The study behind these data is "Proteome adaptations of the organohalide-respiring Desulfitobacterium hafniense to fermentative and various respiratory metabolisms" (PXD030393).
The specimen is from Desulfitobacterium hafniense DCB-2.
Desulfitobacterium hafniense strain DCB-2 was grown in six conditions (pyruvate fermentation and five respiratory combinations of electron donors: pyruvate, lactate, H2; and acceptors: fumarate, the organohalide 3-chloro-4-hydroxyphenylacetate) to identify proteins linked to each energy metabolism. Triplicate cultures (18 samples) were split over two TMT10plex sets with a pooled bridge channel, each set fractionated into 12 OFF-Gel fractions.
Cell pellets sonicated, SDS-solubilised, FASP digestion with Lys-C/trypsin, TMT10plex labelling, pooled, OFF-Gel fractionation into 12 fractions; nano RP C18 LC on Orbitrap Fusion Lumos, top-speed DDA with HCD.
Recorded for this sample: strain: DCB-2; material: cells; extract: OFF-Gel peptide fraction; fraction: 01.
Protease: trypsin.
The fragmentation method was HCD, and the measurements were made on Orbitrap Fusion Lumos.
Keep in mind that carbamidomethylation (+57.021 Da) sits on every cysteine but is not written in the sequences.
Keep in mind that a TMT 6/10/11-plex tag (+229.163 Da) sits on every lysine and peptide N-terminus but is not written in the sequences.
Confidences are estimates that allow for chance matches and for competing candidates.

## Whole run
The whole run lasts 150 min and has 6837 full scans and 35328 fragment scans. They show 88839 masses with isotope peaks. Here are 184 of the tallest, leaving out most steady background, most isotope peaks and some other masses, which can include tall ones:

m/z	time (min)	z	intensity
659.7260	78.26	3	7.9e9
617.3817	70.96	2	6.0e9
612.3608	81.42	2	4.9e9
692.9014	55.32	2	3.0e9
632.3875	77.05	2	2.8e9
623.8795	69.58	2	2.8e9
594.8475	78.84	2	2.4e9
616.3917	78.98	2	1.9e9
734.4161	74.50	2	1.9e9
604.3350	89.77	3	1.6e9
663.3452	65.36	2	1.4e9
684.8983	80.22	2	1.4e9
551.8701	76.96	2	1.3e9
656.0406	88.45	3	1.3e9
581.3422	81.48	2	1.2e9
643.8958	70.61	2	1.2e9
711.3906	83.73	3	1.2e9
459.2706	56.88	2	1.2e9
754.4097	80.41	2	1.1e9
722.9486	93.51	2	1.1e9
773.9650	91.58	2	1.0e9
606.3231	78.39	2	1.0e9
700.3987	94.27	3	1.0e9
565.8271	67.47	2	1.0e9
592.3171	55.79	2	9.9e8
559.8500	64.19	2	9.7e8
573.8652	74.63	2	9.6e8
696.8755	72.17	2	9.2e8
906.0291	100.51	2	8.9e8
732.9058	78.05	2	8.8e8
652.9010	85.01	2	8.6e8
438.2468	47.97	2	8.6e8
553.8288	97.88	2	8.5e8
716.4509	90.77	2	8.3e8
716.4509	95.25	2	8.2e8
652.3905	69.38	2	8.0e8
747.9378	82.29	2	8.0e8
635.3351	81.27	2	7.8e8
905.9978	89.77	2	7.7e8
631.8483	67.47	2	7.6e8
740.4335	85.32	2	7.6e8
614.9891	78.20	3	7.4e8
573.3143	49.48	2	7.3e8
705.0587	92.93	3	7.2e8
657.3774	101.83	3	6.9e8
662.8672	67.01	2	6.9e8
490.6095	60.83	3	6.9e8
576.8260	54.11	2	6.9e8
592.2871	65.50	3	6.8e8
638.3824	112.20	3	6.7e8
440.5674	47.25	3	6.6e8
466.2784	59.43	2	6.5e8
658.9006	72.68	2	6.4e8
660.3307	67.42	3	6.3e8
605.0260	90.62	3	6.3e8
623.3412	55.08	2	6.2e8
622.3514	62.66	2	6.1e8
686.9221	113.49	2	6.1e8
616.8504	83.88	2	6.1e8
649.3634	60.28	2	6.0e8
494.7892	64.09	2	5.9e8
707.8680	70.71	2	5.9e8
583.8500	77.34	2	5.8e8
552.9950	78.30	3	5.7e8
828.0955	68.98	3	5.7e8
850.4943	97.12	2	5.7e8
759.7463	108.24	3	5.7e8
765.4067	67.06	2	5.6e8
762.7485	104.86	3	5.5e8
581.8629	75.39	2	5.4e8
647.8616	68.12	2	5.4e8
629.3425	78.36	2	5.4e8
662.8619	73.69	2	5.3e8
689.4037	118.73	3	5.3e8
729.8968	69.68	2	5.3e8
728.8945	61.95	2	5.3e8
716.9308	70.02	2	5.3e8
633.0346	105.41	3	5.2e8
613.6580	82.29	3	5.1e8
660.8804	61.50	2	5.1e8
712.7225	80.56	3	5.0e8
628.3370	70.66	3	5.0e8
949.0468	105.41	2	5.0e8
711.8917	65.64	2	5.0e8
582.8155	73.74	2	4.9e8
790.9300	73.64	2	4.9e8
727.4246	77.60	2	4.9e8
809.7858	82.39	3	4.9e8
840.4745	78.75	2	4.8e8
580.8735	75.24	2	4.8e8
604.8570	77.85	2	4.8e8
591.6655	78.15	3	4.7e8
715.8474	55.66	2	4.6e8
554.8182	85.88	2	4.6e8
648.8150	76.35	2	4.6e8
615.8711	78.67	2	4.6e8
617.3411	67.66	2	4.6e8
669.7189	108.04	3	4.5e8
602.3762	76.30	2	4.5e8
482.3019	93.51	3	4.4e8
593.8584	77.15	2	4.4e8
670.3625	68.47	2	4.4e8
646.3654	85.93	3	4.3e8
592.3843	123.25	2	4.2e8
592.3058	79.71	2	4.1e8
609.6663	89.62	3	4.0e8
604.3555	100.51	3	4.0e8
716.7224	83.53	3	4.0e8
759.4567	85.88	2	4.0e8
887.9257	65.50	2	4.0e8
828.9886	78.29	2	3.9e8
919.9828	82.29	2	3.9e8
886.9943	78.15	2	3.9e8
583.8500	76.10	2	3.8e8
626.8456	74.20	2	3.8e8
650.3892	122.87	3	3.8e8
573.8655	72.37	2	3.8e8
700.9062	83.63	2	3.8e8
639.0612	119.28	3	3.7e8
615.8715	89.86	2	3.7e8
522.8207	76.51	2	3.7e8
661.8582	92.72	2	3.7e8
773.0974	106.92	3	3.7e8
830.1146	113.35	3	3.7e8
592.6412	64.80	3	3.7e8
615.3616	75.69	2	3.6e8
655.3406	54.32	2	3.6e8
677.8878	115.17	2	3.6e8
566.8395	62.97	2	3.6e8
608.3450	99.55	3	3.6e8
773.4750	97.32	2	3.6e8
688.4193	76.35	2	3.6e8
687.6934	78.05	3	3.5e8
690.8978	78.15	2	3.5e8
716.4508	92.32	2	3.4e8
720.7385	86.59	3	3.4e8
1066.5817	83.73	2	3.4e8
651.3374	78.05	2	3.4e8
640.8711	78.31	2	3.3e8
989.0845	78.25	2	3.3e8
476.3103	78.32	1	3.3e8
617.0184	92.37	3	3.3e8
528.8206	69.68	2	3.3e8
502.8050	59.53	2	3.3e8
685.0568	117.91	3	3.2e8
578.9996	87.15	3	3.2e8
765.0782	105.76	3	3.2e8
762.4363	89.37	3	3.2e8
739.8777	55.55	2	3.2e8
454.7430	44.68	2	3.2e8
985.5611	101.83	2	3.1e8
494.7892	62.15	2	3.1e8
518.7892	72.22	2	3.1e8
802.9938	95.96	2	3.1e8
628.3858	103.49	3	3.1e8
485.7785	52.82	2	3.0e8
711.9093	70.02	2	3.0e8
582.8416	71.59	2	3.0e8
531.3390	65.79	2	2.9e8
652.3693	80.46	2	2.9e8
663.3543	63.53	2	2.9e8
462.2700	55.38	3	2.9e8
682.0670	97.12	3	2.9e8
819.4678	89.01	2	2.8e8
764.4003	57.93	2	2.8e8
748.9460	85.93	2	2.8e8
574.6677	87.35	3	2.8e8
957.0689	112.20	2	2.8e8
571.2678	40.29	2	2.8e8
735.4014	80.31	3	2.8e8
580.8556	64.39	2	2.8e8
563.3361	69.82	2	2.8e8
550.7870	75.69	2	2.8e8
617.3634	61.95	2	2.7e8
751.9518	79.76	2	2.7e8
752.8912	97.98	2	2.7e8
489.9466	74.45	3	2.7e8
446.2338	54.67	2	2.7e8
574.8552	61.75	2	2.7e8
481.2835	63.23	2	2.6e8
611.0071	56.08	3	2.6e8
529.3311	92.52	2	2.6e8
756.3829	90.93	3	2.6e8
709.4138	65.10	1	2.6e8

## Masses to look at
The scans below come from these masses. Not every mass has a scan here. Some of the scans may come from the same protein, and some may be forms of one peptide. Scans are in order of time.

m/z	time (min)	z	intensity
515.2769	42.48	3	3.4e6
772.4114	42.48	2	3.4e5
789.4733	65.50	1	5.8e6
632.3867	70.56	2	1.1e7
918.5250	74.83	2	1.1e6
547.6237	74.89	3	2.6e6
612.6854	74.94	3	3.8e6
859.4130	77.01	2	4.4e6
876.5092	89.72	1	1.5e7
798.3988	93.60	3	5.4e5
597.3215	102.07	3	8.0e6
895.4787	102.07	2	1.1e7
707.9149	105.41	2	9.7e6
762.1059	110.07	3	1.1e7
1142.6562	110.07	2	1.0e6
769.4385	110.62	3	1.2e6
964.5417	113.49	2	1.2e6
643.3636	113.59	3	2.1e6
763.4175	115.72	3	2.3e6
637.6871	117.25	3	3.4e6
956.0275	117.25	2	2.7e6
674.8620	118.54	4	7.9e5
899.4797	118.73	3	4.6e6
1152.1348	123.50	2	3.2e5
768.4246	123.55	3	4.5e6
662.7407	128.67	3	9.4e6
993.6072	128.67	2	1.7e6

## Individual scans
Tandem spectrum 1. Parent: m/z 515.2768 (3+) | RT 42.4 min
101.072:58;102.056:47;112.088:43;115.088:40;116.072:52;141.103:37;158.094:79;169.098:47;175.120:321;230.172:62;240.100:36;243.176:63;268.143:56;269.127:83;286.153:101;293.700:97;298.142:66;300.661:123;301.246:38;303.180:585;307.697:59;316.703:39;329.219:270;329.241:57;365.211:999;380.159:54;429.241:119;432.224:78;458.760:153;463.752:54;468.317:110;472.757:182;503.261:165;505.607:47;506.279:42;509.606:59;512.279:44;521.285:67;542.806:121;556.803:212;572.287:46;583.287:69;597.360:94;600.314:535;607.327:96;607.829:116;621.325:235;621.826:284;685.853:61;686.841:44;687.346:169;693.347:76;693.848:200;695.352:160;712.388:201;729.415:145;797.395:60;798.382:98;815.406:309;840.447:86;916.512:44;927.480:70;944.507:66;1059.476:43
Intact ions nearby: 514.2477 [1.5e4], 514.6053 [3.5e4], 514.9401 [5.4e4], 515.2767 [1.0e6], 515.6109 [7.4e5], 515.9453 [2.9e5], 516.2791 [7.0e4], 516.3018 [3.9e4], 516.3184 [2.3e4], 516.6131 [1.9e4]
Ranked matches:
1) VREDQSPAEQR: 0.99
What each peak is: y1+ 175.120, y2+ 303.180, y3+ 432.224, y4+ 503.261, y5+ 600.314, y5++ 300.661, y6+ 687.346, y7+ 815.406, y9+ 1059.476, b1+ 329.241, b2++ 243.176, b3++ 307.697, b4+ 729.415, b4++ 365.211, b5++ 429.241, b6+ 944.507, b6++ 472.757, b7++ 521.285, b8++ 556.803, b9++ 621.325, y1-NH3+ 158.094, y2-NH3+ 286.153, y5-NH3+ 583.287, y7-H2O+ 797.395, y7-NH3+ 798.382, b2-NH3+ 468.317, b3-NH3+ 597.360, b4-NH3+ 712.388, b5-NH3+ 840.447, b6-NH3+ 927.480, b6-H2O++ 463.752, b7-H2O++ 512.279, a1+ 301.246, a6+ 916.512, p-NH3+++ 509.606, PA-CO internal 141.103, PA internal 169.098, PAE internal 298.142, Imm-Q 101.072, Imm-E 102.056, Imm-R-NH3 112.088, whole tag 230.172, b9++ M+1 621.826

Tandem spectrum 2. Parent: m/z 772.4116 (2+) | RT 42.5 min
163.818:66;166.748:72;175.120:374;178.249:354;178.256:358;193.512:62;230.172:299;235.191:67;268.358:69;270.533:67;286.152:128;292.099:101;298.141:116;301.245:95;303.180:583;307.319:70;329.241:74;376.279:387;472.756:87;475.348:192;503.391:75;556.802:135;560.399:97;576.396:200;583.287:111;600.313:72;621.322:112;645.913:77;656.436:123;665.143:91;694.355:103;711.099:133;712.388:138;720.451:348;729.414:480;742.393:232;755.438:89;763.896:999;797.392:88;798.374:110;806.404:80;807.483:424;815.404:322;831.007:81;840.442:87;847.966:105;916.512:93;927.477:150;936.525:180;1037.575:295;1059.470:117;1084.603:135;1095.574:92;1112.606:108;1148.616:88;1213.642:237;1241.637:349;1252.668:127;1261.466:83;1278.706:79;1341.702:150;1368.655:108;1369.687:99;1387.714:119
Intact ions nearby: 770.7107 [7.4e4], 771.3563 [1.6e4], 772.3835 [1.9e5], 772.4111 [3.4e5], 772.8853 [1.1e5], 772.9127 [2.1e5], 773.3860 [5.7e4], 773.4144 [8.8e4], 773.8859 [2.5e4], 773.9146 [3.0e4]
The same neutral mass as scan 1, at another charge and at about the same time. The peaks in common include scan 1's b6++, b8++, b9++, y1+, y2+, y5+, y7+ and y9+.
Ranked matches:
1) VREDQSPAEQR: 0.99
What each peak is: y1+ 175.120, y2+ 303.180, y5+ 600.313, y7+ 815.404, y9+ 1059.470, b1+ 329.241, b4+ 729.414, b6++ 472.756, b8+ 1112.606, b8++ 556.802, b9+ 1241.637, b9++ 621.322, b10+ 1369.687, y2-NH3+ 286.152, y5-NH3+ 583.287, y7-H2O+ 797.392, y7-NH3+ 798.374, b4-NH3+ 712.388, b5-NH3+ 840.442, b6-NH3+ 927.477, b8-NH3+ 1095.574, a1+ 301.245, a8+ 1084.603, a9+ 1213.642, a10+ 1341.702, p-NH3++ 763.896, PAE internal 298.141, whole tag 230.172

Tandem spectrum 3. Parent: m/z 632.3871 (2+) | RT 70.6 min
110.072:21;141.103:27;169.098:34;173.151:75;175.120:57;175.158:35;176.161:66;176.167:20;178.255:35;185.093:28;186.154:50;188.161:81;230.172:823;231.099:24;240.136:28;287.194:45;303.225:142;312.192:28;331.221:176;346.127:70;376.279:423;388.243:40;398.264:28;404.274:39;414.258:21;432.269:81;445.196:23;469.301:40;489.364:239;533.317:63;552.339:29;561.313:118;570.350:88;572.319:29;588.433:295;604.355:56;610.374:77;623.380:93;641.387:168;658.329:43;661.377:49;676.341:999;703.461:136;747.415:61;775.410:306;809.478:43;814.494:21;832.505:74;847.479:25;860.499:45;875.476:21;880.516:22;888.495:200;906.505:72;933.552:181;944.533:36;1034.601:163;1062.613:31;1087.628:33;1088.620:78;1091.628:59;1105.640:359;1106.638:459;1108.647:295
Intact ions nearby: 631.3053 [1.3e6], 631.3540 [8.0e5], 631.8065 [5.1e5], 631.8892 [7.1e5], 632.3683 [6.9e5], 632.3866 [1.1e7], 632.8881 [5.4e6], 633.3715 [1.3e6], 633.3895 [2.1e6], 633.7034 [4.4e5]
Ranked matches:
1) TTEDVLK: 0.99
What each peak is: y1+ 376.279, y2+ 489.364, y3+ 588.433, y4+ 703.461, y5+ 832.505, y6+ 933.552, b1+ 331.221, b2+ 432.269, b3+ 561.313, b4+ 676.341, b5+ 775.410, b6+ 888.495, y5-H2O+ 814.494, b2-H2O+ 414.258, b4-H2O+ 658.329, a1+ 303.225, a2+ 404.274, a3+ 533.317, a5+ 747.415, a6+ 860.499, p-H2O++ 623.380, TE internal 231.099, TED internal 346.127, TEDV internal 445.196, whole tag 230.172

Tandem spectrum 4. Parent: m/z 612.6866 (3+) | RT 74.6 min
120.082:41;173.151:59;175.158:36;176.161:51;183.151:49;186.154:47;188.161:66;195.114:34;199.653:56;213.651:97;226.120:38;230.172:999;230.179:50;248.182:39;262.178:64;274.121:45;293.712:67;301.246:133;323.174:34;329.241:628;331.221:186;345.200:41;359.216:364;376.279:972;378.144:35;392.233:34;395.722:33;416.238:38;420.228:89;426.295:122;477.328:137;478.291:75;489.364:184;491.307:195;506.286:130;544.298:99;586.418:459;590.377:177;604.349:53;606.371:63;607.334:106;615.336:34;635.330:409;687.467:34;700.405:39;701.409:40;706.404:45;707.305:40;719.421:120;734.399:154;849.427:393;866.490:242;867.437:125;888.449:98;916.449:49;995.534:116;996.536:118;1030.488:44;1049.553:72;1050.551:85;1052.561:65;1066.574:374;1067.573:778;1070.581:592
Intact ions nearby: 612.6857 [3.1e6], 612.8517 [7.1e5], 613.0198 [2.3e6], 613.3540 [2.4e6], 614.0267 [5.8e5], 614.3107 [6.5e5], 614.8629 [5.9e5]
Ranked matches:
1) VPPPQGDDNTPLK: 0.99
What each peak is: y1+ 376.279, y2+ 489.364, y3+ 586.418, y3++ 293.712, y4+ 687.467, b1+ 329.241, b2+ 426.295, y8-H2O+ 1070.581, a1+ 301.246, PPQ internal 323.174, PPPQ internal 420.228, whole tag 230.172

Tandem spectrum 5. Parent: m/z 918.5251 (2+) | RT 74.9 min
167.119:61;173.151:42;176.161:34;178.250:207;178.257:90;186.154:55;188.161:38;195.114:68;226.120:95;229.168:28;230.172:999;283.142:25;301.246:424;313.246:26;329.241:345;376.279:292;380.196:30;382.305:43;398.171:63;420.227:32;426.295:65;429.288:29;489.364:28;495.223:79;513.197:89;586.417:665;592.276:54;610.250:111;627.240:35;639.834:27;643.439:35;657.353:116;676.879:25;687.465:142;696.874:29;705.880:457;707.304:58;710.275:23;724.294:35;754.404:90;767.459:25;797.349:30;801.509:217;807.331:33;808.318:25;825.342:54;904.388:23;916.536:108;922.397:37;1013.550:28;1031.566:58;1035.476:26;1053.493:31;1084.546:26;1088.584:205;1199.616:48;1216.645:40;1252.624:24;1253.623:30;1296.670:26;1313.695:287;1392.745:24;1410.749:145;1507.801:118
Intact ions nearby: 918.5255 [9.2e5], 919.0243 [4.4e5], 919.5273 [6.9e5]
The same neutral mass as scan 4, in a different charge state and at about the same time. Shared peaks include scan 4's b1+, b2+, y1+, y2+, y3+ and y4+.
Ranked matches:
1) VPPPQGDDNTPLK: 0.99
What each peak is: y1+ 376.279, y2+ 489.364, y3+ 586.417, y4+ 687.465, y5+ 801.509, y6+ 916.536, y7+ 1031.566, y8+ 1088.584, y9+ 1216.645, y10+ 1313.695, y10++ 657.353, y11+ 1410.749, y11++ 705.880, y12+ 1507.801, y12++ 754.404, b1+ 329.241, b2+ 426.295, y7-H2O+ 1013.550, y9-NH3+ 1199.616, y10-NH3+ 1296.670, y11-H2O+ 1392.745, y11-H2O++ 696.874, a1+ 301.246, PP-CO internal 167.119, PP internal 195.114, PQ internal 226.120, PQG internal 283.142, PPQG internal 380.196, PQGD internal 398.171, PPPQ internal 420.227, PPQGD internal 495.223, PQGDD internal 513.197, PPPQGD internal 592.276, PPQGDD internal 610.250, PQGDDN internal 627.240, whole tag 230.172

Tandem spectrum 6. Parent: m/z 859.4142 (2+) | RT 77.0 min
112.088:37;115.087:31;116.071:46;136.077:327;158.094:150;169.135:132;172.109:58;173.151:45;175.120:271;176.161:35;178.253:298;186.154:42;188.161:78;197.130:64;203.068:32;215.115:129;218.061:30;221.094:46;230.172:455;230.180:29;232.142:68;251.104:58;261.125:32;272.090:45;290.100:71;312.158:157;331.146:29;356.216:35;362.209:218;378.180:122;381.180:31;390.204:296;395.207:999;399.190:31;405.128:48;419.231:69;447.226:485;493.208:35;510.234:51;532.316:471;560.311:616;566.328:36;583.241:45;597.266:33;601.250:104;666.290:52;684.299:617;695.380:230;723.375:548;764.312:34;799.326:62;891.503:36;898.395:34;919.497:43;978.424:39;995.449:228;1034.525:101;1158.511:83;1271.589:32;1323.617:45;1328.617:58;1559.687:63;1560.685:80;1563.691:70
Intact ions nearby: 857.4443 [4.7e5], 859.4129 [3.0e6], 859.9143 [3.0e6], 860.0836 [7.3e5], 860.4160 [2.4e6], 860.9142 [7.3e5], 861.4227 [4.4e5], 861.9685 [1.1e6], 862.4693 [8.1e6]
Ranked matches:
1) CGLYPVDSSDYGR: 0.99
What each peak is: y1+ 175.120, y2+ 232.142, y3+ 395.207, y4+ 510.234, y5+ 597.266, y6+ 684.299, y7+ 799.326, y8+ 898.395, y9+ 995.449, y10+ 1158.511, y11+ 1271.589, y12+ 1328.617, b1+ 390.204, b2+ 447.226, b3+ 560.311, b4+ 723.375, b6+ 919.497, b7+ 1034.525, b10+ 1323.617, y1-NH3+ 158.094, y2-NH3+ 215.115, y3-NH3+ 378.180, y4-NH3+ 493.208, y6-H2O+ 666.290, y9-NH3+ 978.424, a1+ 362.209, a2+ 419.231, a3+ 532.316, a4+ 695.380, a6+ 891.503, PV-CO internal 169.135, PV internal 197.130, DS internal 203.068, YG internal 221.094, YP internal 261.125, DSS-H2O internal 272.090, DSS internal 290.100, PVD internal 312.158, PVDS internal 399.190, DSSD internal 405.128, PVDSSD internal 601.250, Imm-R-NH3 112.088, Imm-Y 136.077, whole tag 230.172

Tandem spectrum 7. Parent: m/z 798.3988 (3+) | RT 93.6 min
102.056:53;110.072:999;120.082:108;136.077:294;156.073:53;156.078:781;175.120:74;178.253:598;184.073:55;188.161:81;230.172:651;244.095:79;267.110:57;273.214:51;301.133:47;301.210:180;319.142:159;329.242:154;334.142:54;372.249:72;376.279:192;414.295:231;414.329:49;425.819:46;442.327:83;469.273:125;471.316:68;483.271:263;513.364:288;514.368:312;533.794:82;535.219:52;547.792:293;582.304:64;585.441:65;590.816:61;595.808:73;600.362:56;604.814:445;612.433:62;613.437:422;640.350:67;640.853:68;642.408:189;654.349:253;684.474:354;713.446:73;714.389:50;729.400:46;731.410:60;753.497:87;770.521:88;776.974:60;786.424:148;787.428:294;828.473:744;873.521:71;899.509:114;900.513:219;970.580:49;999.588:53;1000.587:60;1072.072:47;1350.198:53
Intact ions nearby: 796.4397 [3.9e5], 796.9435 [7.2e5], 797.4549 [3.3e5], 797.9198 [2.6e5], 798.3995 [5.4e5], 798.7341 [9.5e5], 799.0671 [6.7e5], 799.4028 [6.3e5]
Ranked matches:
1) VIAEADHENVFLQYDTYH: 0.99
What each peak is: y1+ 156.078, y2+ 319.142, y4+ 535.219, b1+ 329.242, b2+ 442.327, b3+ 513.364, b4+ 642.408, b5+ 713.446, b6+ 828.473, b7++ 483.271, b8++ 547.792, b9++ 604.814, b10++ 654.349, y2-H2O+ 301.133, b9-H2O++ 595.808, a2+ 414.329, EN internal 244.095, HE internal 267.110, Imm-E 102.056, Imm-H 110.072, Imm-F 120.082, Imm-Y 136.077, whole tag 230.172

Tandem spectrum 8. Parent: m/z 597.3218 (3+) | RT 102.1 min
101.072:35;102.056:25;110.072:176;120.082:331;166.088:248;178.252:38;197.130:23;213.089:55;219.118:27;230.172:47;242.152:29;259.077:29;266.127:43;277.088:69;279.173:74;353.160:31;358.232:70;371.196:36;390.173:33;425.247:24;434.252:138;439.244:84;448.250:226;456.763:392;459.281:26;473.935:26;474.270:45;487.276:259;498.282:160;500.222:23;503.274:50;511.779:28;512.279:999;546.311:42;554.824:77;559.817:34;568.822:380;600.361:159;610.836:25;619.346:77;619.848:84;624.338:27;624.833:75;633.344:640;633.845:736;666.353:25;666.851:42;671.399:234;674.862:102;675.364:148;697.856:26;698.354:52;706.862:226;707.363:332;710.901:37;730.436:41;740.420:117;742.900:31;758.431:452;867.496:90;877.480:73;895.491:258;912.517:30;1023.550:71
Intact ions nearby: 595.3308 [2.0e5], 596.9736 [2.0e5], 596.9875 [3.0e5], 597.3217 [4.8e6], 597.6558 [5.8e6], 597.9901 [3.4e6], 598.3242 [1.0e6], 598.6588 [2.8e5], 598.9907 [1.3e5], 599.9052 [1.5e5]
Ranked matches:
1) QELASHQLEM[+15.9949]VLF: 0.99
What each peak is: y1+ 166.088, y2+ 279.173, b1+ 358.232, b2+ 487.276, b3+ 600.361, b4+ 671.399, b5+ 758.431, b6+ 895.491, b6++ 448.250, b7+ 1023.550, b7++ 512.279, b8++ 568.822, b9++ 633.344, b10++ 706.862, b5-H2O+ 740.420, b6-H2O+ 877.480, b6-H2O++ 439.244, b7-H2O++ 503.274, b8-H2O++ 559.817, b9-H2O++ 624.338, b9-NH3++ 624.833, b10-H2O++ 697.856, b10-NH3++ 698.354, a2+ 459.281, a5+ 730.436, a6+ 867.496, QL internal 242.152, EM[+15.9949]-H2O internal 259.077, HQ internal 266.127, EM[+15.9949] internal 277.088, SHQ internal 353.160, QLE internal 371.196, LEM[+15.9949] internal 390.173, Imm-Q 101.072, Imm-E 102.056, Imm-H 110.072, Imm-F 120.082, whole tag 230.172, b9++ M+1 633.845, b10++ M+1 707.363

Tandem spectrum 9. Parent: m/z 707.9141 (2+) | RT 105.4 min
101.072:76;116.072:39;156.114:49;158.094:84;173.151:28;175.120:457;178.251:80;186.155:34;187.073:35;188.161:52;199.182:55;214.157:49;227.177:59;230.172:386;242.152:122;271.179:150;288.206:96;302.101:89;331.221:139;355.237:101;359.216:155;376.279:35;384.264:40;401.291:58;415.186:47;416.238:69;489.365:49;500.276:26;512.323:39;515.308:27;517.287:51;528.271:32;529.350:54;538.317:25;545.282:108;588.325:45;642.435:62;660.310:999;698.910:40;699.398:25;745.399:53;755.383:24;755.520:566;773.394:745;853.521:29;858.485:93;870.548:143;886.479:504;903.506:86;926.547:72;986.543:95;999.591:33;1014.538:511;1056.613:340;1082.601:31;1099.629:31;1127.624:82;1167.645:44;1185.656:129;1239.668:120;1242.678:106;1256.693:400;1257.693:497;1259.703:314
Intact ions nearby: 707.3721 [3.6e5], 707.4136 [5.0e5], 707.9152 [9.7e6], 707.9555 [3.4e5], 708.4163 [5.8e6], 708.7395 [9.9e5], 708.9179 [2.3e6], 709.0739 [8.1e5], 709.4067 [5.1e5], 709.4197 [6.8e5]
Ranked matches:
1) EGEDLLQILR: 0.99
What each peak is: y1+ 175.120, y2+ 288.206, y3+ 401.291, y4+ 529.350, y5+ 642.435, y6+ 755.520, y7+ 870.548, y8+ 999.591, y9+ 1056.613, b1+ 359.216, b2+ 416.238, b3+ 545.282, b4+ 660.310, b5+ 773.394, b6+ 886.479, b7+ 1014.538, b8+ 1127.624, y1-NH3+ 158.094, y2-NH3+ 271.179, y3-NH3+ 384.264, y4-NH3+ 512.323, y7-NH3+ 853.521, b5-H2O+ 755.383, a1+ 331.221, a3+ 517.287, a5+ 745.399, a6+ 858.485, a7+ 986.543, a8+ 1099.629, p-H2O++ 698.910, p-NH3++ 699.398, GE internal 187.073, LL-CO internal 199.182, LQ-CO internal 214.157, LL internal 227.177, LQ internal 242.152, GED internal 302.101, LLQ internal 355.237, GEDL internal 415.186, Imm-Q 101.072, whole tag 230.172

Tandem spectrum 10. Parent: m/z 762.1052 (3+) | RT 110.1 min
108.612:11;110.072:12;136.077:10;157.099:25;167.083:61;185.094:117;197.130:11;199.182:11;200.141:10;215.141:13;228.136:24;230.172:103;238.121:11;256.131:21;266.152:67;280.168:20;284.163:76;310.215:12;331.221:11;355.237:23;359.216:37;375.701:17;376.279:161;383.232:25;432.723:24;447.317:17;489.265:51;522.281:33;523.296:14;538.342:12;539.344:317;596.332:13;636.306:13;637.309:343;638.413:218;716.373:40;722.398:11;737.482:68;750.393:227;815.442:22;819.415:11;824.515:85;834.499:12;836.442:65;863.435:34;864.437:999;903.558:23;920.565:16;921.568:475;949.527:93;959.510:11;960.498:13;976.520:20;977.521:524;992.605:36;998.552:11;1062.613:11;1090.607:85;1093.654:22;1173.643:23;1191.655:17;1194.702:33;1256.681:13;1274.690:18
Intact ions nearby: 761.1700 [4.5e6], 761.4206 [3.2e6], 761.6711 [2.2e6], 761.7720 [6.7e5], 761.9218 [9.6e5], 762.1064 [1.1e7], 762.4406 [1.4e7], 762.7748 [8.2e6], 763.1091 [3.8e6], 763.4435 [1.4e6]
Ranked matches:
1) EYDLNLITTAPSVVYK: 0.99
What each peak is: y1+ 376.279, y2+ 539.344, y3+ 638.413, y4+ 737.482, y5+ 824.515, y6+ 921.568, y7+ 992.605, y8+ 1093.654, y9+ 1194.702, b1+ 359.216, b2+ 522.281, b3+ 637.309, b4+ 750.393, b5+ 864.437, b6+ 977.521, b7+ 1090.607, b8+ 1191.655, y6-H2O+ 903.558, b6-H2O+ 959.510, b6-NH3+ 960.498, b8-H2O+ 1173.643, b9-H2O+ 1274.690, a1+ 331.221, a4+ 722.398, a5+ 836.442, a6+ 949.527, a7+ 1062.613, PS-CO internal 157.099, PS-H2O internal 167.083, PS internal 185.094, IT-H2O internal 197.130, LN-CO internal 200.141, IT internal 215.141, LN internal 228.136, APS-H2O internal 238.121, APS internal 256.131, PSV-H2O internal 266.152, PSV internal 284.163, PSVV internal 383.232, Imm-Y 136.077, whole tag 230.172

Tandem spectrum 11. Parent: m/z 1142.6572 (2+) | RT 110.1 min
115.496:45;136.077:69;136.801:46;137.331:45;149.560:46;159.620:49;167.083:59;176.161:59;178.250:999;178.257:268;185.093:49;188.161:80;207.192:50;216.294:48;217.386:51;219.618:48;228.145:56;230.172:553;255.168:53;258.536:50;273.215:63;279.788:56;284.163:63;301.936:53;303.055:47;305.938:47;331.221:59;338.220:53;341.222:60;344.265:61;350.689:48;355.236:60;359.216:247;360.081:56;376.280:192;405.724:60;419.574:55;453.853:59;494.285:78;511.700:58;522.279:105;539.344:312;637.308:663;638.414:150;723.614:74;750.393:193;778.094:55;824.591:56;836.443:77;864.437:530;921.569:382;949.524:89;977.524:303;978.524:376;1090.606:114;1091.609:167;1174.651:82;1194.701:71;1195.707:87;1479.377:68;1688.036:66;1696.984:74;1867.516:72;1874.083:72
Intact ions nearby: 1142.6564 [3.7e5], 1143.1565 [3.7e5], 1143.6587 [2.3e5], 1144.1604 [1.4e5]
The same neutral mass as scan 10, at another charge and at about the same time. Recurring here: scan 10's b5+, b6+, b7+, y1+, y2+, y3+, y6+ and y9+.
Ranked matches:
1) EYDLNLITTAPSVVYK: 0.99
What each peak is: y1+ 376.280, y2+ 539.344, y3+ 638.414, y6+ 921.569, y9+ 1194.701, b1+ 359.216, b2+ 522.279, b3+ 637.308, b4+ 750.393, b5+ 864.437, b6+ 977.524, b7+ 1090.606, a1+ 331.221, a2+ 494.285, a5+ 836.443, a6+ 949.524, PS-H2O internal 167.083, PS internal 185.093, PSV internal 284.163, LNL internal 341.222, Imm-Y 136.077, whole tag 230.172, y9+ M+1 1195.707

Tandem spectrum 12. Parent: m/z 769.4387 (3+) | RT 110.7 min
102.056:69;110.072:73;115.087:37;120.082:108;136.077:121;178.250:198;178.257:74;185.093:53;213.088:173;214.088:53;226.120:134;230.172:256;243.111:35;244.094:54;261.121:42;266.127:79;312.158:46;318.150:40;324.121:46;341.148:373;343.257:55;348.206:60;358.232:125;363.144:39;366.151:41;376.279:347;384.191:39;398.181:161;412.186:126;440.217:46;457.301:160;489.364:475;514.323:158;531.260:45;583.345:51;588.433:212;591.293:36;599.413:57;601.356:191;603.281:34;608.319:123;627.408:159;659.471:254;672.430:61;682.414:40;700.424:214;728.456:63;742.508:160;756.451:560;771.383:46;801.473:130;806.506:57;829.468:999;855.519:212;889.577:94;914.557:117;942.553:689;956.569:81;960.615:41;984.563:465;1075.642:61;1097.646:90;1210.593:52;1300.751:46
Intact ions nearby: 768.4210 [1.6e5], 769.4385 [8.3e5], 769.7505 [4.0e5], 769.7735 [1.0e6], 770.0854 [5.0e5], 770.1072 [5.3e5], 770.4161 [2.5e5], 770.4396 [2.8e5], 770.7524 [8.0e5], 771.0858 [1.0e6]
Ranked matches:
1) QVGSVEIPQDAFM[+15.9949]AVLK: 0.99
What each peak is: y1+ 376.279, y2+ 489.364, y3+ 588.433, y4+ 659.471, y5+ 806.506, b1+ 358.232, b2+ 457.301, b3+ 514.323, b4+ 601.356, b5+ 700.424, b6+ 829.468, b7+ 942.553, y5-CH4SO+ 742.508, y6-CH4SO+ 889.577, y7-CH4SO+ 960.615, y8-CH4SO+ 1075.642, y10-CH4SO+ 1300.751, b4-H2O+ 583.345, b5-H2O+ 682.414, a5+ 672.430, a6+ 801.473, a7+ 914.557, PQ internal 226.120, QD internal 244.094, M[+15.9949]AV internal 318.150, PQD internal 341.148, AFM[+15.9949] internal 366.151, PQDA internal 412.186, Imm-E 102.056, Imm-F 120.082, whole tag 230.172

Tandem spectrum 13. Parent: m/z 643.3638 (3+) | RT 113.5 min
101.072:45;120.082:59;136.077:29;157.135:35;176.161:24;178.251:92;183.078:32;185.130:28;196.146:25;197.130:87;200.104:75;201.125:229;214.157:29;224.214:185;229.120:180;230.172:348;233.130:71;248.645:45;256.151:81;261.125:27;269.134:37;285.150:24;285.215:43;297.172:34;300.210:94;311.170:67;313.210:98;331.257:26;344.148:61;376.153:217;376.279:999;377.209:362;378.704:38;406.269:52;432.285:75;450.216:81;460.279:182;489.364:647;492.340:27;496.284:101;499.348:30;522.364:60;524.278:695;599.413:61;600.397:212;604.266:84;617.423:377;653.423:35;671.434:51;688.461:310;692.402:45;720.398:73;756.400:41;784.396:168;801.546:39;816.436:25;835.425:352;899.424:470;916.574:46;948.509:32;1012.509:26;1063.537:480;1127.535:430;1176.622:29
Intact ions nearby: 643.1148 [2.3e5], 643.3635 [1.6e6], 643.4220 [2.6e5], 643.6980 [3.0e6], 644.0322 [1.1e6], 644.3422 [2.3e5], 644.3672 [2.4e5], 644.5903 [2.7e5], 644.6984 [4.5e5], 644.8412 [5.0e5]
Ranked matches:
1) M[+15.9949]FPYDLDLAQLK: 0.99
What each peak is: y1+ 376.279, y2+ 489.364, y3+ 617.423, y4+ 688.461, y5+ 801.546, y6+ 916.574, b1+ 377.209, b2+ 524.278, b4+ 784.396, b5+ 899.424, b6+ 1012.509, b7+ 1127.535, y3-H2O+ 599.413, y3-NH3+ 600.397, y4-NH3+ 671.434, b2-CH4SO+ 460.279, b4-CH4SO+ 720.398, b5-CH4SO+ 835.425, b6-CH4SO+ 948.509, b7-CH4SO+ 1063.537, b8-CH4SO+ 1176.622, a2+ 496.284, a4+ 756.400, LA-CO internal 157.135, LA internal 185.130, AQ internal 200.104, DL-CO internal 201.125, DL internal 229.120, PY-CO internal 233.130, PY internal 261.125, DLD internal 344.148, PYD internal 376.153, PYDLD internal 604.266, Imm-Q 101.072, Imm-F 120.082, Imm-Y 136.077, whole tag 230.172

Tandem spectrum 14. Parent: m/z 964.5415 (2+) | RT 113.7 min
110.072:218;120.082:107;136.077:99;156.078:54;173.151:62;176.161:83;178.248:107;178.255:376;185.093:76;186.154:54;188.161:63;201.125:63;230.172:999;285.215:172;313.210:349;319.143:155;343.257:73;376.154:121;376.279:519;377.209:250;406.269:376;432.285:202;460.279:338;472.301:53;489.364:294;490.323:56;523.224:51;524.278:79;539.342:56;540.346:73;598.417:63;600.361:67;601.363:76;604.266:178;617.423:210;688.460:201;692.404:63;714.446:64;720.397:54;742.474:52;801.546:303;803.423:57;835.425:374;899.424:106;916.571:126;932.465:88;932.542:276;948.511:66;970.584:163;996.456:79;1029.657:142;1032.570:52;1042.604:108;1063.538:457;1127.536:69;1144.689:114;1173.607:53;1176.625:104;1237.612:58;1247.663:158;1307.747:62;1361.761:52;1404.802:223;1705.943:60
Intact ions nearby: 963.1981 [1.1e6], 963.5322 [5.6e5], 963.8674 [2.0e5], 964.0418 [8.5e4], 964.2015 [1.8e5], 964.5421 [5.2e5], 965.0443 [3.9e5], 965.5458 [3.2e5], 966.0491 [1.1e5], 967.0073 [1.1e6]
The same neutral mass as scan 13, at another charge and at about the same time. The peaks in common include scan 13's b5+, b7+, y1+, y2+, y3+, y4+, y5+ and y6+.
Ranked matches:
1) M[+15.9949]FPYDLDLAQLK: 0.99
What each peak is: y1+ 376.279, y2+ 489.364, y3+ 617.423, y4+ 688.460, y5+ 801.546, y6+ 916.571, y7+ 1029.657, y8+ 1144.689, y9+ 1307.747, y10+ 1404.802, b1+ 377.209, b2+ 524.278, b5+ 899.424, b7+ 1127.536, b2-CH4SO+ 460.279, b4-CH4SO+ 720.397, b5-CH4SO+ 835.425, b6-CH4SO+ 948.511, b7-CH4SO+ 1063.538, b8-CH4SO+ 1176.625, b9-CH4SO+ 1247.663, p-CH4SO++ 932.542, PYD internal 376.154, FPYD internal 523.224, PYDLD internal 604.266, Imm-F 120.082, Imm-Y 136.077, whole tag 230.172

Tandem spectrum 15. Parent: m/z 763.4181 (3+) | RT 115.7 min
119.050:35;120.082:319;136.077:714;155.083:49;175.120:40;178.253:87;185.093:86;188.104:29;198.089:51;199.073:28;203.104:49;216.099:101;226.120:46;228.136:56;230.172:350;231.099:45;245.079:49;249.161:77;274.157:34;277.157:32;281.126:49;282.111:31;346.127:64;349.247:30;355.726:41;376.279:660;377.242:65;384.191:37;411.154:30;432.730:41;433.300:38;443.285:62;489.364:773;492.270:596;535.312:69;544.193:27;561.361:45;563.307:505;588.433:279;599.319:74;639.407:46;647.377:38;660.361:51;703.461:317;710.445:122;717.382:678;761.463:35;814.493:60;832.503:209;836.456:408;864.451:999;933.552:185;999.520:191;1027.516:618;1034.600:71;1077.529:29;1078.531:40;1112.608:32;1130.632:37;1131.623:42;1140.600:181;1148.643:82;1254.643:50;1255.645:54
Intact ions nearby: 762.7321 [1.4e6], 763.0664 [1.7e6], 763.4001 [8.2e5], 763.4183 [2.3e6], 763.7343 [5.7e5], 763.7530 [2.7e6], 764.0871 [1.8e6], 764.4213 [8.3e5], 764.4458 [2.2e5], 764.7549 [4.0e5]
Relative to scan 3, the neutral mass is about 1024.47 Da heavier. The peaks in common include that scan's y1+, y2+, y3+, y4+, y5+ and y6+.
Ranked matches:
1) FDAPGFYLNTTEDVLK: 0.99
What each peak is: y1+ 376.279, y2+ 489.364, y3+ 588.433, y4+ 703.461, y5+ 832.503, y6+ 933.552, y7+ 1034.600, y8+ 1148.643, b1+ 377.242, b2+ 492.270, b3+ 563.307, b4+ 660.361, b5+ 717.382, b6+ 864.451, b7+ 1027.516, b8+ 1140.600, b9+ 1254.643, y5-H2O+ 814.493, y8-H2O+ 1130.632, y8-NH3+ 1131.623, a1+ 349.247, a3+ 535.312, a6+ 836.456, a7+ 999.520, a8+ 1112.608, PG internal 155.083, TT-H2O internal 185.093, NT-CO internal 188.104, NT-H2O internal 198.089, TT internal 203.104, NT internal 216.099, APG internal 226.120, LN internal 228.136, TE internal 231.099, ED internal 245.079, YL-CO internal 249.161, YL internal 277.157, TED internal 346.127, Imm-F 120.082, Imm-Y 136.077, whole tag 230.172, b9+ M+1 1255.645

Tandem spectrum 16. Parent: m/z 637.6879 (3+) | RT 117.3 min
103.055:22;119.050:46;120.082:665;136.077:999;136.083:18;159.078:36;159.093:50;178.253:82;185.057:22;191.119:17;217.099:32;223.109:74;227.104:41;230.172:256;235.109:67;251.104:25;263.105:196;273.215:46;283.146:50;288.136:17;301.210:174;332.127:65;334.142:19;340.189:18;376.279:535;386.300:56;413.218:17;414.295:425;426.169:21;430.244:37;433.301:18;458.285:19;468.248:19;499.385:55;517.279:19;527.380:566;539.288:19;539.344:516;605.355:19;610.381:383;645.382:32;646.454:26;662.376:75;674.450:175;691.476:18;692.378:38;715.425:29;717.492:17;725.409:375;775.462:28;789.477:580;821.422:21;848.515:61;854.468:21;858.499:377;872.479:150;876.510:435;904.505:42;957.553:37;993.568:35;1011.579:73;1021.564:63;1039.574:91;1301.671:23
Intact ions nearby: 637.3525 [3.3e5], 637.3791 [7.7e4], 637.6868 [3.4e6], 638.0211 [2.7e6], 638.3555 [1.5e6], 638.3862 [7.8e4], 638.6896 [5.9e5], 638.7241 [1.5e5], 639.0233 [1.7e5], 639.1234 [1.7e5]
Ranked matches:
1) ALIFDSYFDAYK: 0.99
What each peak is: y1+ 376.279, y2+ 539.344, y3+ 610.381, y4+ 725.409, y5+ 872.479, b1+ 301.210, b2+ 414.295, b3+ 527.380, b4+ 674.450, b5+ 789.477, b6+ 876.510, b7+ 1039.574, b9+ 1301.671, y5-H2O+ 854.468, b6-H2O+ 858.499, b7-H2O+ 1021.564, a1+ 273.215, a2+ 386.300, a3+ 499.385, a4+ 646.454, a6+ 848.515, a7+ 1011.579, SY-CO internal 223.109, AY internal 235.109, SY internal 251.104, FD internal 263.105, FDA internal 334.142, YFD internal 426.169, Imm-F 120.082, Imm-Y 136.077, whole tag 230.172

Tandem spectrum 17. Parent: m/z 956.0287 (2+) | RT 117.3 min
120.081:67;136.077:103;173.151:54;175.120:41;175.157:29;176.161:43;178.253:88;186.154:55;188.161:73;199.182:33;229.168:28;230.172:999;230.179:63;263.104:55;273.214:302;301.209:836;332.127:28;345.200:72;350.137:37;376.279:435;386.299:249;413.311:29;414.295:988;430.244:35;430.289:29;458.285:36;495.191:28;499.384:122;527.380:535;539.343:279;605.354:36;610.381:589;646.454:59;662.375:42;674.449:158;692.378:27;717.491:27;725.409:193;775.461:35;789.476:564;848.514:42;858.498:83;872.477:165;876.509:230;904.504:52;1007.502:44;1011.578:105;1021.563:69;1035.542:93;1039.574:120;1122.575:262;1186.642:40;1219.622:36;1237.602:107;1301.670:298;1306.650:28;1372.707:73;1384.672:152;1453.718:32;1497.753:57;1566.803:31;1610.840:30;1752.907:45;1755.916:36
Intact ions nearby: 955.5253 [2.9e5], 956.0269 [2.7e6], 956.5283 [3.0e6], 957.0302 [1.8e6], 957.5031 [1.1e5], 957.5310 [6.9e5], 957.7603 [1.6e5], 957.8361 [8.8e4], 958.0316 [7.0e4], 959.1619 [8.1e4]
The same neutral mass as scan 16, in a different charge state and at about the same time. Recurring here: scan 16's b6+, b7+, b9+, y1+, y2+, y3+, y4+ and y5+.
Ranked matches:
1) ALIFDSYFDAYK: 0.99
What each peak is: y1+ 376.279, y2+ 539.343, y3+ 610.381, y4+ 725.409, y5+ 872.477, y6+ 1035.542, y7+ 1122.575, y8+ 1237.602, y9+ 1384.672, y10+ 1497.753, y11+ 1610.840, b1+ 301.209, b2+ 414.295, b3+ 527.380, b4+ 674.449, b5+ 789.476, b6+ 876.509, b7+ 1039.574, b8+ 1186.642, b9+ 1301.670, b10+ 1372.707, b6-H2O+ 858.498, b7-H2O+ 1021.563, a1+ 273.214, a2+ 386.299, a3+ 499.384, a4+ 646.454, a6+ 848.514, a7+ 1011.578, FD internal 263.104, FDS-H2O internal 332.127, FDS internal 350.137, Imm-F 120.081, Imm-Y 136.077, whole tag 230.172

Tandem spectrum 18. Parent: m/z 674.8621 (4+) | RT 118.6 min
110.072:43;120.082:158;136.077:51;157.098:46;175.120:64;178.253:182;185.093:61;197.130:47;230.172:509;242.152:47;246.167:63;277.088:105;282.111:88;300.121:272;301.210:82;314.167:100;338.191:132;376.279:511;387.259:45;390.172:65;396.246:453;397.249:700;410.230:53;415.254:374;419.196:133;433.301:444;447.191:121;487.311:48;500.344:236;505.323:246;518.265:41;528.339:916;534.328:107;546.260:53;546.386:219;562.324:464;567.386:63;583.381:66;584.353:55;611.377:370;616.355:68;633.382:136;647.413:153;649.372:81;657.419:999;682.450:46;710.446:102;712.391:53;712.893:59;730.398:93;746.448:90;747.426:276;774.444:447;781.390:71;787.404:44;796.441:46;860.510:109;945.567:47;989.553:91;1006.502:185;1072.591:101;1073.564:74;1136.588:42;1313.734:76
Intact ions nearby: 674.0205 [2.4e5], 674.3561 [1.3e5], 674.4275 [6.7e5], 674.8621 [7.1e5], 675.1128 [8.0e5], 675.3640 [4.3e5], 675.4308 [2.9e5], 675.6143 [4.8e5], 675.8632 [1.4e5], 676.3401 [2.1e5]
Ranked matches:
1) ANIM[+15.9949]VPSDFVGAIM[+15.9949]ELNQEK: 0.99
What each peak is: y1+ 376.279, y2+ 505.323, y3+ 633.382, y4+ 747.426, y5+ 860.510, y6+ 989.553, y7+ 1136.588, b1+ 301.210, b2+ 415.254, b3+ 528.339, b5+ 774.444, b8+ 1073.564, y2-H2O+ 487.311, y3-NH3+ 616.355, y4-NH3+ 730.398, y7-CH4SO+ 1072.591, y10-CH4SO+ 1313.734, b4-CH4SO+ 611.377, b5-CH4SO+ 710.446, a2+ 387.259, a3+ 500.344, a5+ 746.448, GAI internal 242.152, PSD-H2O internal 282.111, PSD internal 300.121, IM[+15.9949]E internal 390.172, DFVG internal 419.196, PSDF internal 447.191, PSDFV internal 546.260, Imm-F 120.082, whole tag 230.172

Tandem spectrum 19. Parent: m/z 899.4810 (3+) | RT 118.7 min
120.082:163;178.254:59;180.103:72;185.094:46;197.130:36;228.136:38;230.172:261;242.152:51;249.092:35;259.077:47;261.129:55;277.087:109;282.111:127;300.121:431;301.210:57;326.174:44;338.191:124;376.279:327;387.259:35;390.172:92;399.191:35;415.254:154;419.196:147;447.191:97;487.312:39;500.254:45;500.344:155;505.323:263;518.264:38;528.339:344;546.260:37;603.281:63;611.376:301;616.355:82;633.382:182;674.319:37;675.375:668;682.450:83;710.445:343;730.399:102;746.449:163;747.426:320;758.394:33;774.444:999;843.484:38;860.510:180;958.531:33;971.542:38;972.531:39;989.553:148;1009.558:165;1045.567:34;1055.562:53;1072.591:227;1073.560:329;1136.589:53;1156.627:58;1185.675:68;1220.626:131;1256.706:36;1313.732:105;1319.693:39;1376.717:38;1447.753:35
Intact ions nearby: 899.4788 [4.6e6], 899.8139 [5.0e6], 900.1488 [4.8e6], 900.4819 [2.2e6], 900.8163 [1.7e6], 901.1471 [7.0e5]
Same neutral mass as scan 18, in a different charge state and at about the same time. Recurring here: that scan's b8+, y1+, y2+, y3+, y4+, y5+, y6+ and y7+.
Ranked matches:
1) ANIM[+15.9949]VPSDFVGAIM[+15.9949]ELNQEK: 0.99
What each peak is: y1+ 376.279, y2+ 505.323, y3+ 633.382, y4+ 747.426, y5+ 860.510, y6+ 989.553, y7+ 1136.589, b1+ 301.210, b2+ 415.254, b3+ 528.339, b4+ 675.375, b5+ 774.444, b7+ 958.531, b8+ 1073.560, b9+ 1220.626, b10+ 1319.693, b11+ 1376.717, b12+ 1447.753, y2-H2O+ 487.312, y3-NH3+ 616.355, y4-NH3+ 730.399, y5-NH3+ 843.484, y6-H2O+ 971.542, y6-NH3+ 972.531, y7-CH4SO+ 1072.591, y8-CH4SO+ 1185.675, y10-CH4SO+ 1313.732, b4-CH4SO+ 611.376, b5-CH4SO+ 710.445, b8-CH4SO+ 1009.558, b9-CH4SO+ 1156.627, a2+ 387.259, a3+ 500.344, a5+ 746.449, a8+ 1045.567, PS internal 185.094, VP internal 197.130, NI internal 228.136, GAI internal 242.152, M[+15.9949]E-CO internal 249.092, M[+15.9949]E-H2O internal 259.077, IM[+15.9949] internal 261.129, M[+15.9949]E internal 277.087, PSD-H2O internal 282.111, PSD internal 300.121, IM[+15.9949]E internal 390.172, VPSD internal 399.191, DFVG internal 419.196, PSDF internal 447.191, PSDFV internal 546.260, PSDFVG internal 603.281, Imm-F 120.082, whole tag 230.172

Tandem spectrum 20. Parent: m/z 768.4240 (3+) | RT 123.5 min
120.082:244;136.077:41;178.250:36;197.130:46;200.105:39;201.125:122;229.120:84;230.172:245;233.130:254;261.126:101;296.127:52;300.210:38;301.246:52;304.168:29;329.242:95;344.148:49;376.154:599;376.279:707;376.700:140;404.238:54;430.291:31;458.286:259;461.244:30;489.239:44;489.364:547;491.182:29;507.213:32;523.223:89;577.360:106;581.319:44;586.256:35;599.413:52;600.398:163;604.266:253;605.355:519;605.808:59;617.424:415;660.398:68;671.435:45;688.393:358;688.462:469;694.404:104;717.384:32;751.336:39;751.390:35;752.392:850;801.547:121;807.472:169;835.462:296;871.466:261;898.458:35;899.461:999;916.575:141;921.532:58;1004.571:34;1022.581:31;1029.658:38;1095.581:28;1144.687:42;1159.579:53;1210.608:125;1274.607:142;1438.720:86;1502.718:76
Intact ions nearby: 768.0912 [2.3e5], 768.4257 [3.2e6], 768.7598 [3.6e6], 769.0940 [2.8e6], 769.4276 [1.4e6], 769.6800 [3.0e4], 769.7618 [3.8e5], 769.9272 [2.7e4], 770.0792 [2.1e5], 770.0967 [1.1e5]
Relative to scan 13, the neutral mass is about 375.18 Da heavier. The peaks in common include that scan's y1+, y2+, y3+, y4+, y5+ and y6+. Moved by the same mass: that scan's b1+ to 752.392 (b4+ here), b2+ to 899.461 (b5+ here), b4+ to 1159.579 (b7+ here), b5+ to 1274.607 (b8+ here), b7+ to 1502.718 (b10+ here).
Ranked matches:
1) VEFM[+15.9949]FPYDLDLAQLK: 0.99
What each peak is: y1+ 376.279, y2+ 489.364, y3+ 617.424, y4+ 688.462, y5+ 801.547, y6+ 916.575, y7+ 1029.658, y8+ 1144.687, b1+ 329.242, b2+ 458.286, b3+ 605.355, b4+ 752.392, b5+ 899.461, b7+ 1159.579, b8+ 1274.607, b10+ 1502.718, y3-H2O+ 599.413, y3-NH3+ 600.398, y4-NH3+ 671.435, b4-CH4SO+ 688.393, b5-CH4SO+ 835.462, b7-CH4SO+ 1095.581, b8-CH4SO+ 1210.608, b10-CH4SO+ 1438.720, a1+ 301.246, a2+ 430.291, a3+ 577.360, a5+ 871.466, AQ internal 200.105, DL-CO internal 201.125, DL internal 229.120, PY-CO internal 233.130, PY internal 261.126, DLD internal 344.148, PYD internal 376.154, PYDL internal 489.239, YDLD internal 507.213, FPYD internal 523.223, PYDLD internal 604.266, Imm-F 120.082, Imm-Y 136.077, whole tag 230.172

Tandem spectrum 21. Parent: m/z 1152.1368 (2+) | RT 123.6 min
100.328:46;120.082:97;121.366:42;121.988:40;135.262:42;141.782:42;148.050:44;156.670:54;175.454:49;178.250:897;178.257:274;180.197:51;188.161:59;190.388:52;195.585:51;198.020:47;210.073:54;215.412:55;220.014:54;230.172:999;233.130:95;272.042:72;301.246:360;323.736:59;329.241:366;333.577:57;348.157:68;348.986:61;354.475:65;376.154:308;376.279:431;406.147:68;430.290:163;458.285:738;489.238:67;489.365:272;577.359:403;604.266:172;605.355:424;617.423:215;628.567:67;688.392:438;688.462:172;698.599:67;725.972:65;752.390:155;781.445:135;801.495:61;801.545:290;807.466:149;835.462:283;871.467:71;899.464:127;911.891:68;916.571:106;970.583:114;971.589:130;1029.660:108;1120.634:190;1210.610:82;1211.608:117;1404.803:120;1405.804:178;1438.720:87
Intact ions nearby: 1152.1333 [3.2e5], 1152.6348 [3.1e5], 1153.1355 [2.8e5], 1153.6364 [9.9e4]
The same neutral mass as scan 20, at another charge and at about the same time. Shared peaks include that scan's b5+, y1+, y2+, y3+, y4+, y5+, y6+ and y7+.
Ranked matches:
1) VEFM[+15.9949]FPYDLDLAQLK: 0.99
What each peak is: y1+ 376.279, y2+ 489.365, y3+ 617.423, y4+ 688.462, y5+ 801.545, y6+ 916.571, y7+ 1029.660, y10+ 1404.803, b1+ 329.241, b2+ 458.285, b3+ 605.355, b4+ 752.390, b5+ 899.464, b4-CH4SO+ 688.392, b5-CH4SO+ 835.462, b8-CH4SO+ 1210.610, b10-CH4SO+ 1438.720, a1+ 301.246, a2+ 430.290, a3+ 577.359, a5+ 871.467, PYD internal 376.154, PYDL internal 489.238, PYDLD internal 604.266, Imm-F 120.082, whole tag 230.172, b8-CH4SO+ M+1 1211.608, y10+ M+1 1405.804

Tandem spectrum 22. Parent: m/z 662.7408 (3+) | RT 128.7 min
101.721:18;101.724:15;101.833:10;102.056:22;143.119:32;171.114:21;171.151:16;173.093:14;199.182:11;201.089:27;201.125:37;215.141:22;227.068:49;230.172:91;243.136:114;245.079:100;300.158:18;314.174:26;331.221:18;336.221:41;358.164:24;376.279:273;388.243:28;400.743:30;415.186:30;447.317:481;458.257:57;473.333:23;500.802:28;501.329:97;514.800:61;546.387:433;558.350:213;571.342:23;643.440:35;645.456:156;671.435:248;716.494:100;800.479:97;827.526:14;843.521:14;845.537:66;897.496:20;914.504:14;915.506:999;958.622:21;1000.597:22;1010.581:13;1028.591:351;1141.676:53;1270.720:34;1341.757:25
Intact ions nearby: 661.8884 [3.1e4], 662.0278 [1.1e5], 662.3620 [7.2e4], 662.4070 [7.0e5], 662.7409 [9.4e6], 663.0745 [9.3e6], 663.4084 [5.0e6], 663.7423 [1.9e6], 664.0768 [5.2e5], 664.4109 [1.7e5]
Ranked matches:
1) TGIGIEDILEAVVAK: 0.99
What each peak is: y1+ 376.279, y2+ 447.317, y3+ 546.387, y4+ 645.456, y5+ 716.494, y6+ 845.537, y7+ 958.622, b1+ 331.221, b2+ 388.243, b3+ 501.329, b4+ 558.350, b5+ 671.435, b6+ 800.479, b7+ 915.506, b8+ 1028.591, b9+ 1141.676, b10+ 1270.720, b11+ 1341.757, y6-H2O+ 827.526, b7-H2O+ 897.496, b8-H2O+ 1010.581, a3+ 473.333, a5+ 643.440, a8+ 1000.597, GI-CO internal 143.119, GI internal 171.114, EA-CO internal 173.093, EA internal 201.089, IE-CO internal 215.141, ED-H2O internal 227.068, IE internal 243.136, ED internal 245.079, GIE internal 300.158, LEA internal 314.174, IED internal 358.164, GIED internal 415.186, Imm-E 102.056, whole tag 230.172

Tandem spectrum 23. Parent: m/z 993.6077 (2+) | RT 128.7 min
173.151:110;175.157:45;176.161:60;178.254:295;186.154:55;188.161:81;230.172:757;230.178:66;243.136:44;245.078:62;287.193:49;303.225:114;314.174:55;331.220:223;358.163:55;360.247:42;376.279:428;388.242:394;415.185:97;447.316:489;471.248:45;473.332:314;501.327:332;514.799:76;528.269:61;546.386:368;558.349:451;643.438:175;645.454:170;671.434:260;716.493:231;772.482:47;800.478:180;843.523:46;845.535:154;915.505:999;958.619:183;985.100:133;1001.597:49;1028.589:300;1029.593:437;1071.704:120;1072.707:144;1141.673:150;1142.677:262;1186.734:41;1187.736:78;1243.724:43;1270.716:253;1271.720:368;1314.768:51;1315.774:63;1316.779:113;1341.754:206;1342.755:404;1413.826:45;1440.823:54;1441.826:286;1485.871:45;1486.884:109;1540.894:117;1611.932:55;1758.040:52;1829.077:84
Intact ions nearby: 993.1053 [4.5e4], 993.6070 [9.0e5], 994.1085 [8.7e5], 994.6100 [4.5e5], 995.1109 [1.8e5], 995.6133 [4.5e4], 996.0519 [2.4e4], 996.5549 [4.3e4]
The same neutral mass as scan 22, in a different charge state and at about the same time. Shared peaks include that scan's b11+, y1+, y2+, y3+, y4+, y5+, y6+ and y7+.
Ranked matches:
1) TGIGIEDILEAVVAK: 0.99
What each peak is: y1+ 376.279, y2+ 447.316, y3+ 546.386, y4+ 645.454, y5+ 716.493, y6+ 845.535, y7+ 958.619, y8+ 1071.704, y9+ 1186.734, y10+ 1315.774, y12+ 1485.871, b1+ 331.220, b2+ 388.242, b3+ 501.327, b4+ 558.349, b5+ 671.434, b6+ 800.478, b7+ 915.505, b8+ 1028.589, b9+ 1141.673, b10+ 1270.716, b11+ 1341.754, b12+ 1440.823, a1+ 303.225, a2+ 360.247, a3+ 473.332, a5+ 643.438, a6+ 772.482, p-NH3++ 985.100, IE internal 243.136, ED internal 245.078, LEA internal 314.174, IED internal 358.163, GIED internal 415.185, IEDI internal 471.248, whole tag 230.172, y8+ M+1 1072.707, b10+ M+1 1271.720

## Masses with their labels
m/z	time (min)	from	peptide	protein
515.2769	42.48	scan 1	VREDQSPAEQR	Hydroxypyruvate isomerase (B8G117)
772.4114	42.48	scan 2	VREDQSPAEQR	Hydroxypyruvate isomerase (B8G117)
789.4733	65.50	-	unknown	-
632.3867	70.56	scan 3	TTEDVLK	Hydroxypyruvate isomerase (B8G117)
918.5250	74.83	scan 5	VPPPQGDDNTPLK	lepA
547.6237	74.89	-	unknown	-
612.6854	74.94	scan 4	VPPPQGDDNTPLK	lepA
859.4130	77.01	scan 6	CGLYPVDSSDYGR	lepA
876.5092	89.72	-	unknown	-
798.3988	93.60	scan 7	VIAEADHENVFLQYDTYH	Hydroxypyruvate isomerase (B8G117)
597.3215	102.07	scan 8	QELASHQLEM[+15.9949]VLF	Hydroxypyruvate isomerase (B8G117)
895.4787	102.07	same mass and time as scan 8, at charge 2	QELASHQLEM[+15.9949]VLF	Hydroxypyruvate isomerase (B8G117)
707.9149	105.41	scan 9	EGEDLLQILR	Hydroxypyruvate isomerase (B8G117)
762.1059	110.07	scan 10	EYDLNLITTAPSVVYK	lepA
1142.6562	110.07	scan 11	EYDLNLITTAPSVVYK	lepA
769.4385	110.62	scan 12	QVGSVEIPQDAFM[+15.9949]AVLK	lepA
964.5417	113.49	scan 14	M[+15.9949]FPYDLDLAQLK	Hydroxypyruvate isomerase (B8G117)
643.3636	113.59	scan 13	M[+15.9949]FPYDLDLAQLK	Hydroxypyruvate isomerase (B8G117)
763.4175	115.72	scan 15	FDAPGFYLNTTEDVLK	Hydroxypyruvate isomerase (B8G117)
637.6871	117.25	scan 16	ALIFDSYFDAYK	lepA
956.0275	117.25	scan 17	ALIFDSYFDAYK	lepA
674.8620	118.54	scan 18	ANIM[+15.9949]VPSDFVGAIM[+15.9949]ELNQEK	lepA
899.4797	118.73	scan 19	ANIM[+15.9949]VPSDFVGAIM[+15.9949]ELNQEK	lepA
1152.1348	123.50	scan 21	VEFM[+15.9949]FPYDLDLAQLK	Hydroxypyruvate isomerase (B8G117)
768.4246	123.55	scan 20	VEFM[+15.9949]FPYDLDLAQLK	Hydroxypyruvate isomerase (B8G117)
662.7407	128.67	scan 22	TGIGIEDILEAVVAK	lepA
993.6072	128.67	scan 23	TGIGIEDILEAVVAK	lepA

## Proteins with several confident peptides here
- Scans 1, 2, 3, 7, 8, 9, 13, 14, 15, 20 and 21: 8 peptides of Hydroxypyruvate isomerase (Dhaf_1174, B8G117). These scans cover residues 36-63, 113-123, 152-185 and 189-198 of its 262 residues.
- Scans 4, 5, 6, 10, 11, 12, 16, 17, 18, 19, 22 and 23: 7 peptides of Elongation factor 4 (lepA, B8FUP2). These scans cover residues 169-208, 301-313, 362-377, 410-429 and 582-598 of its 601 residues.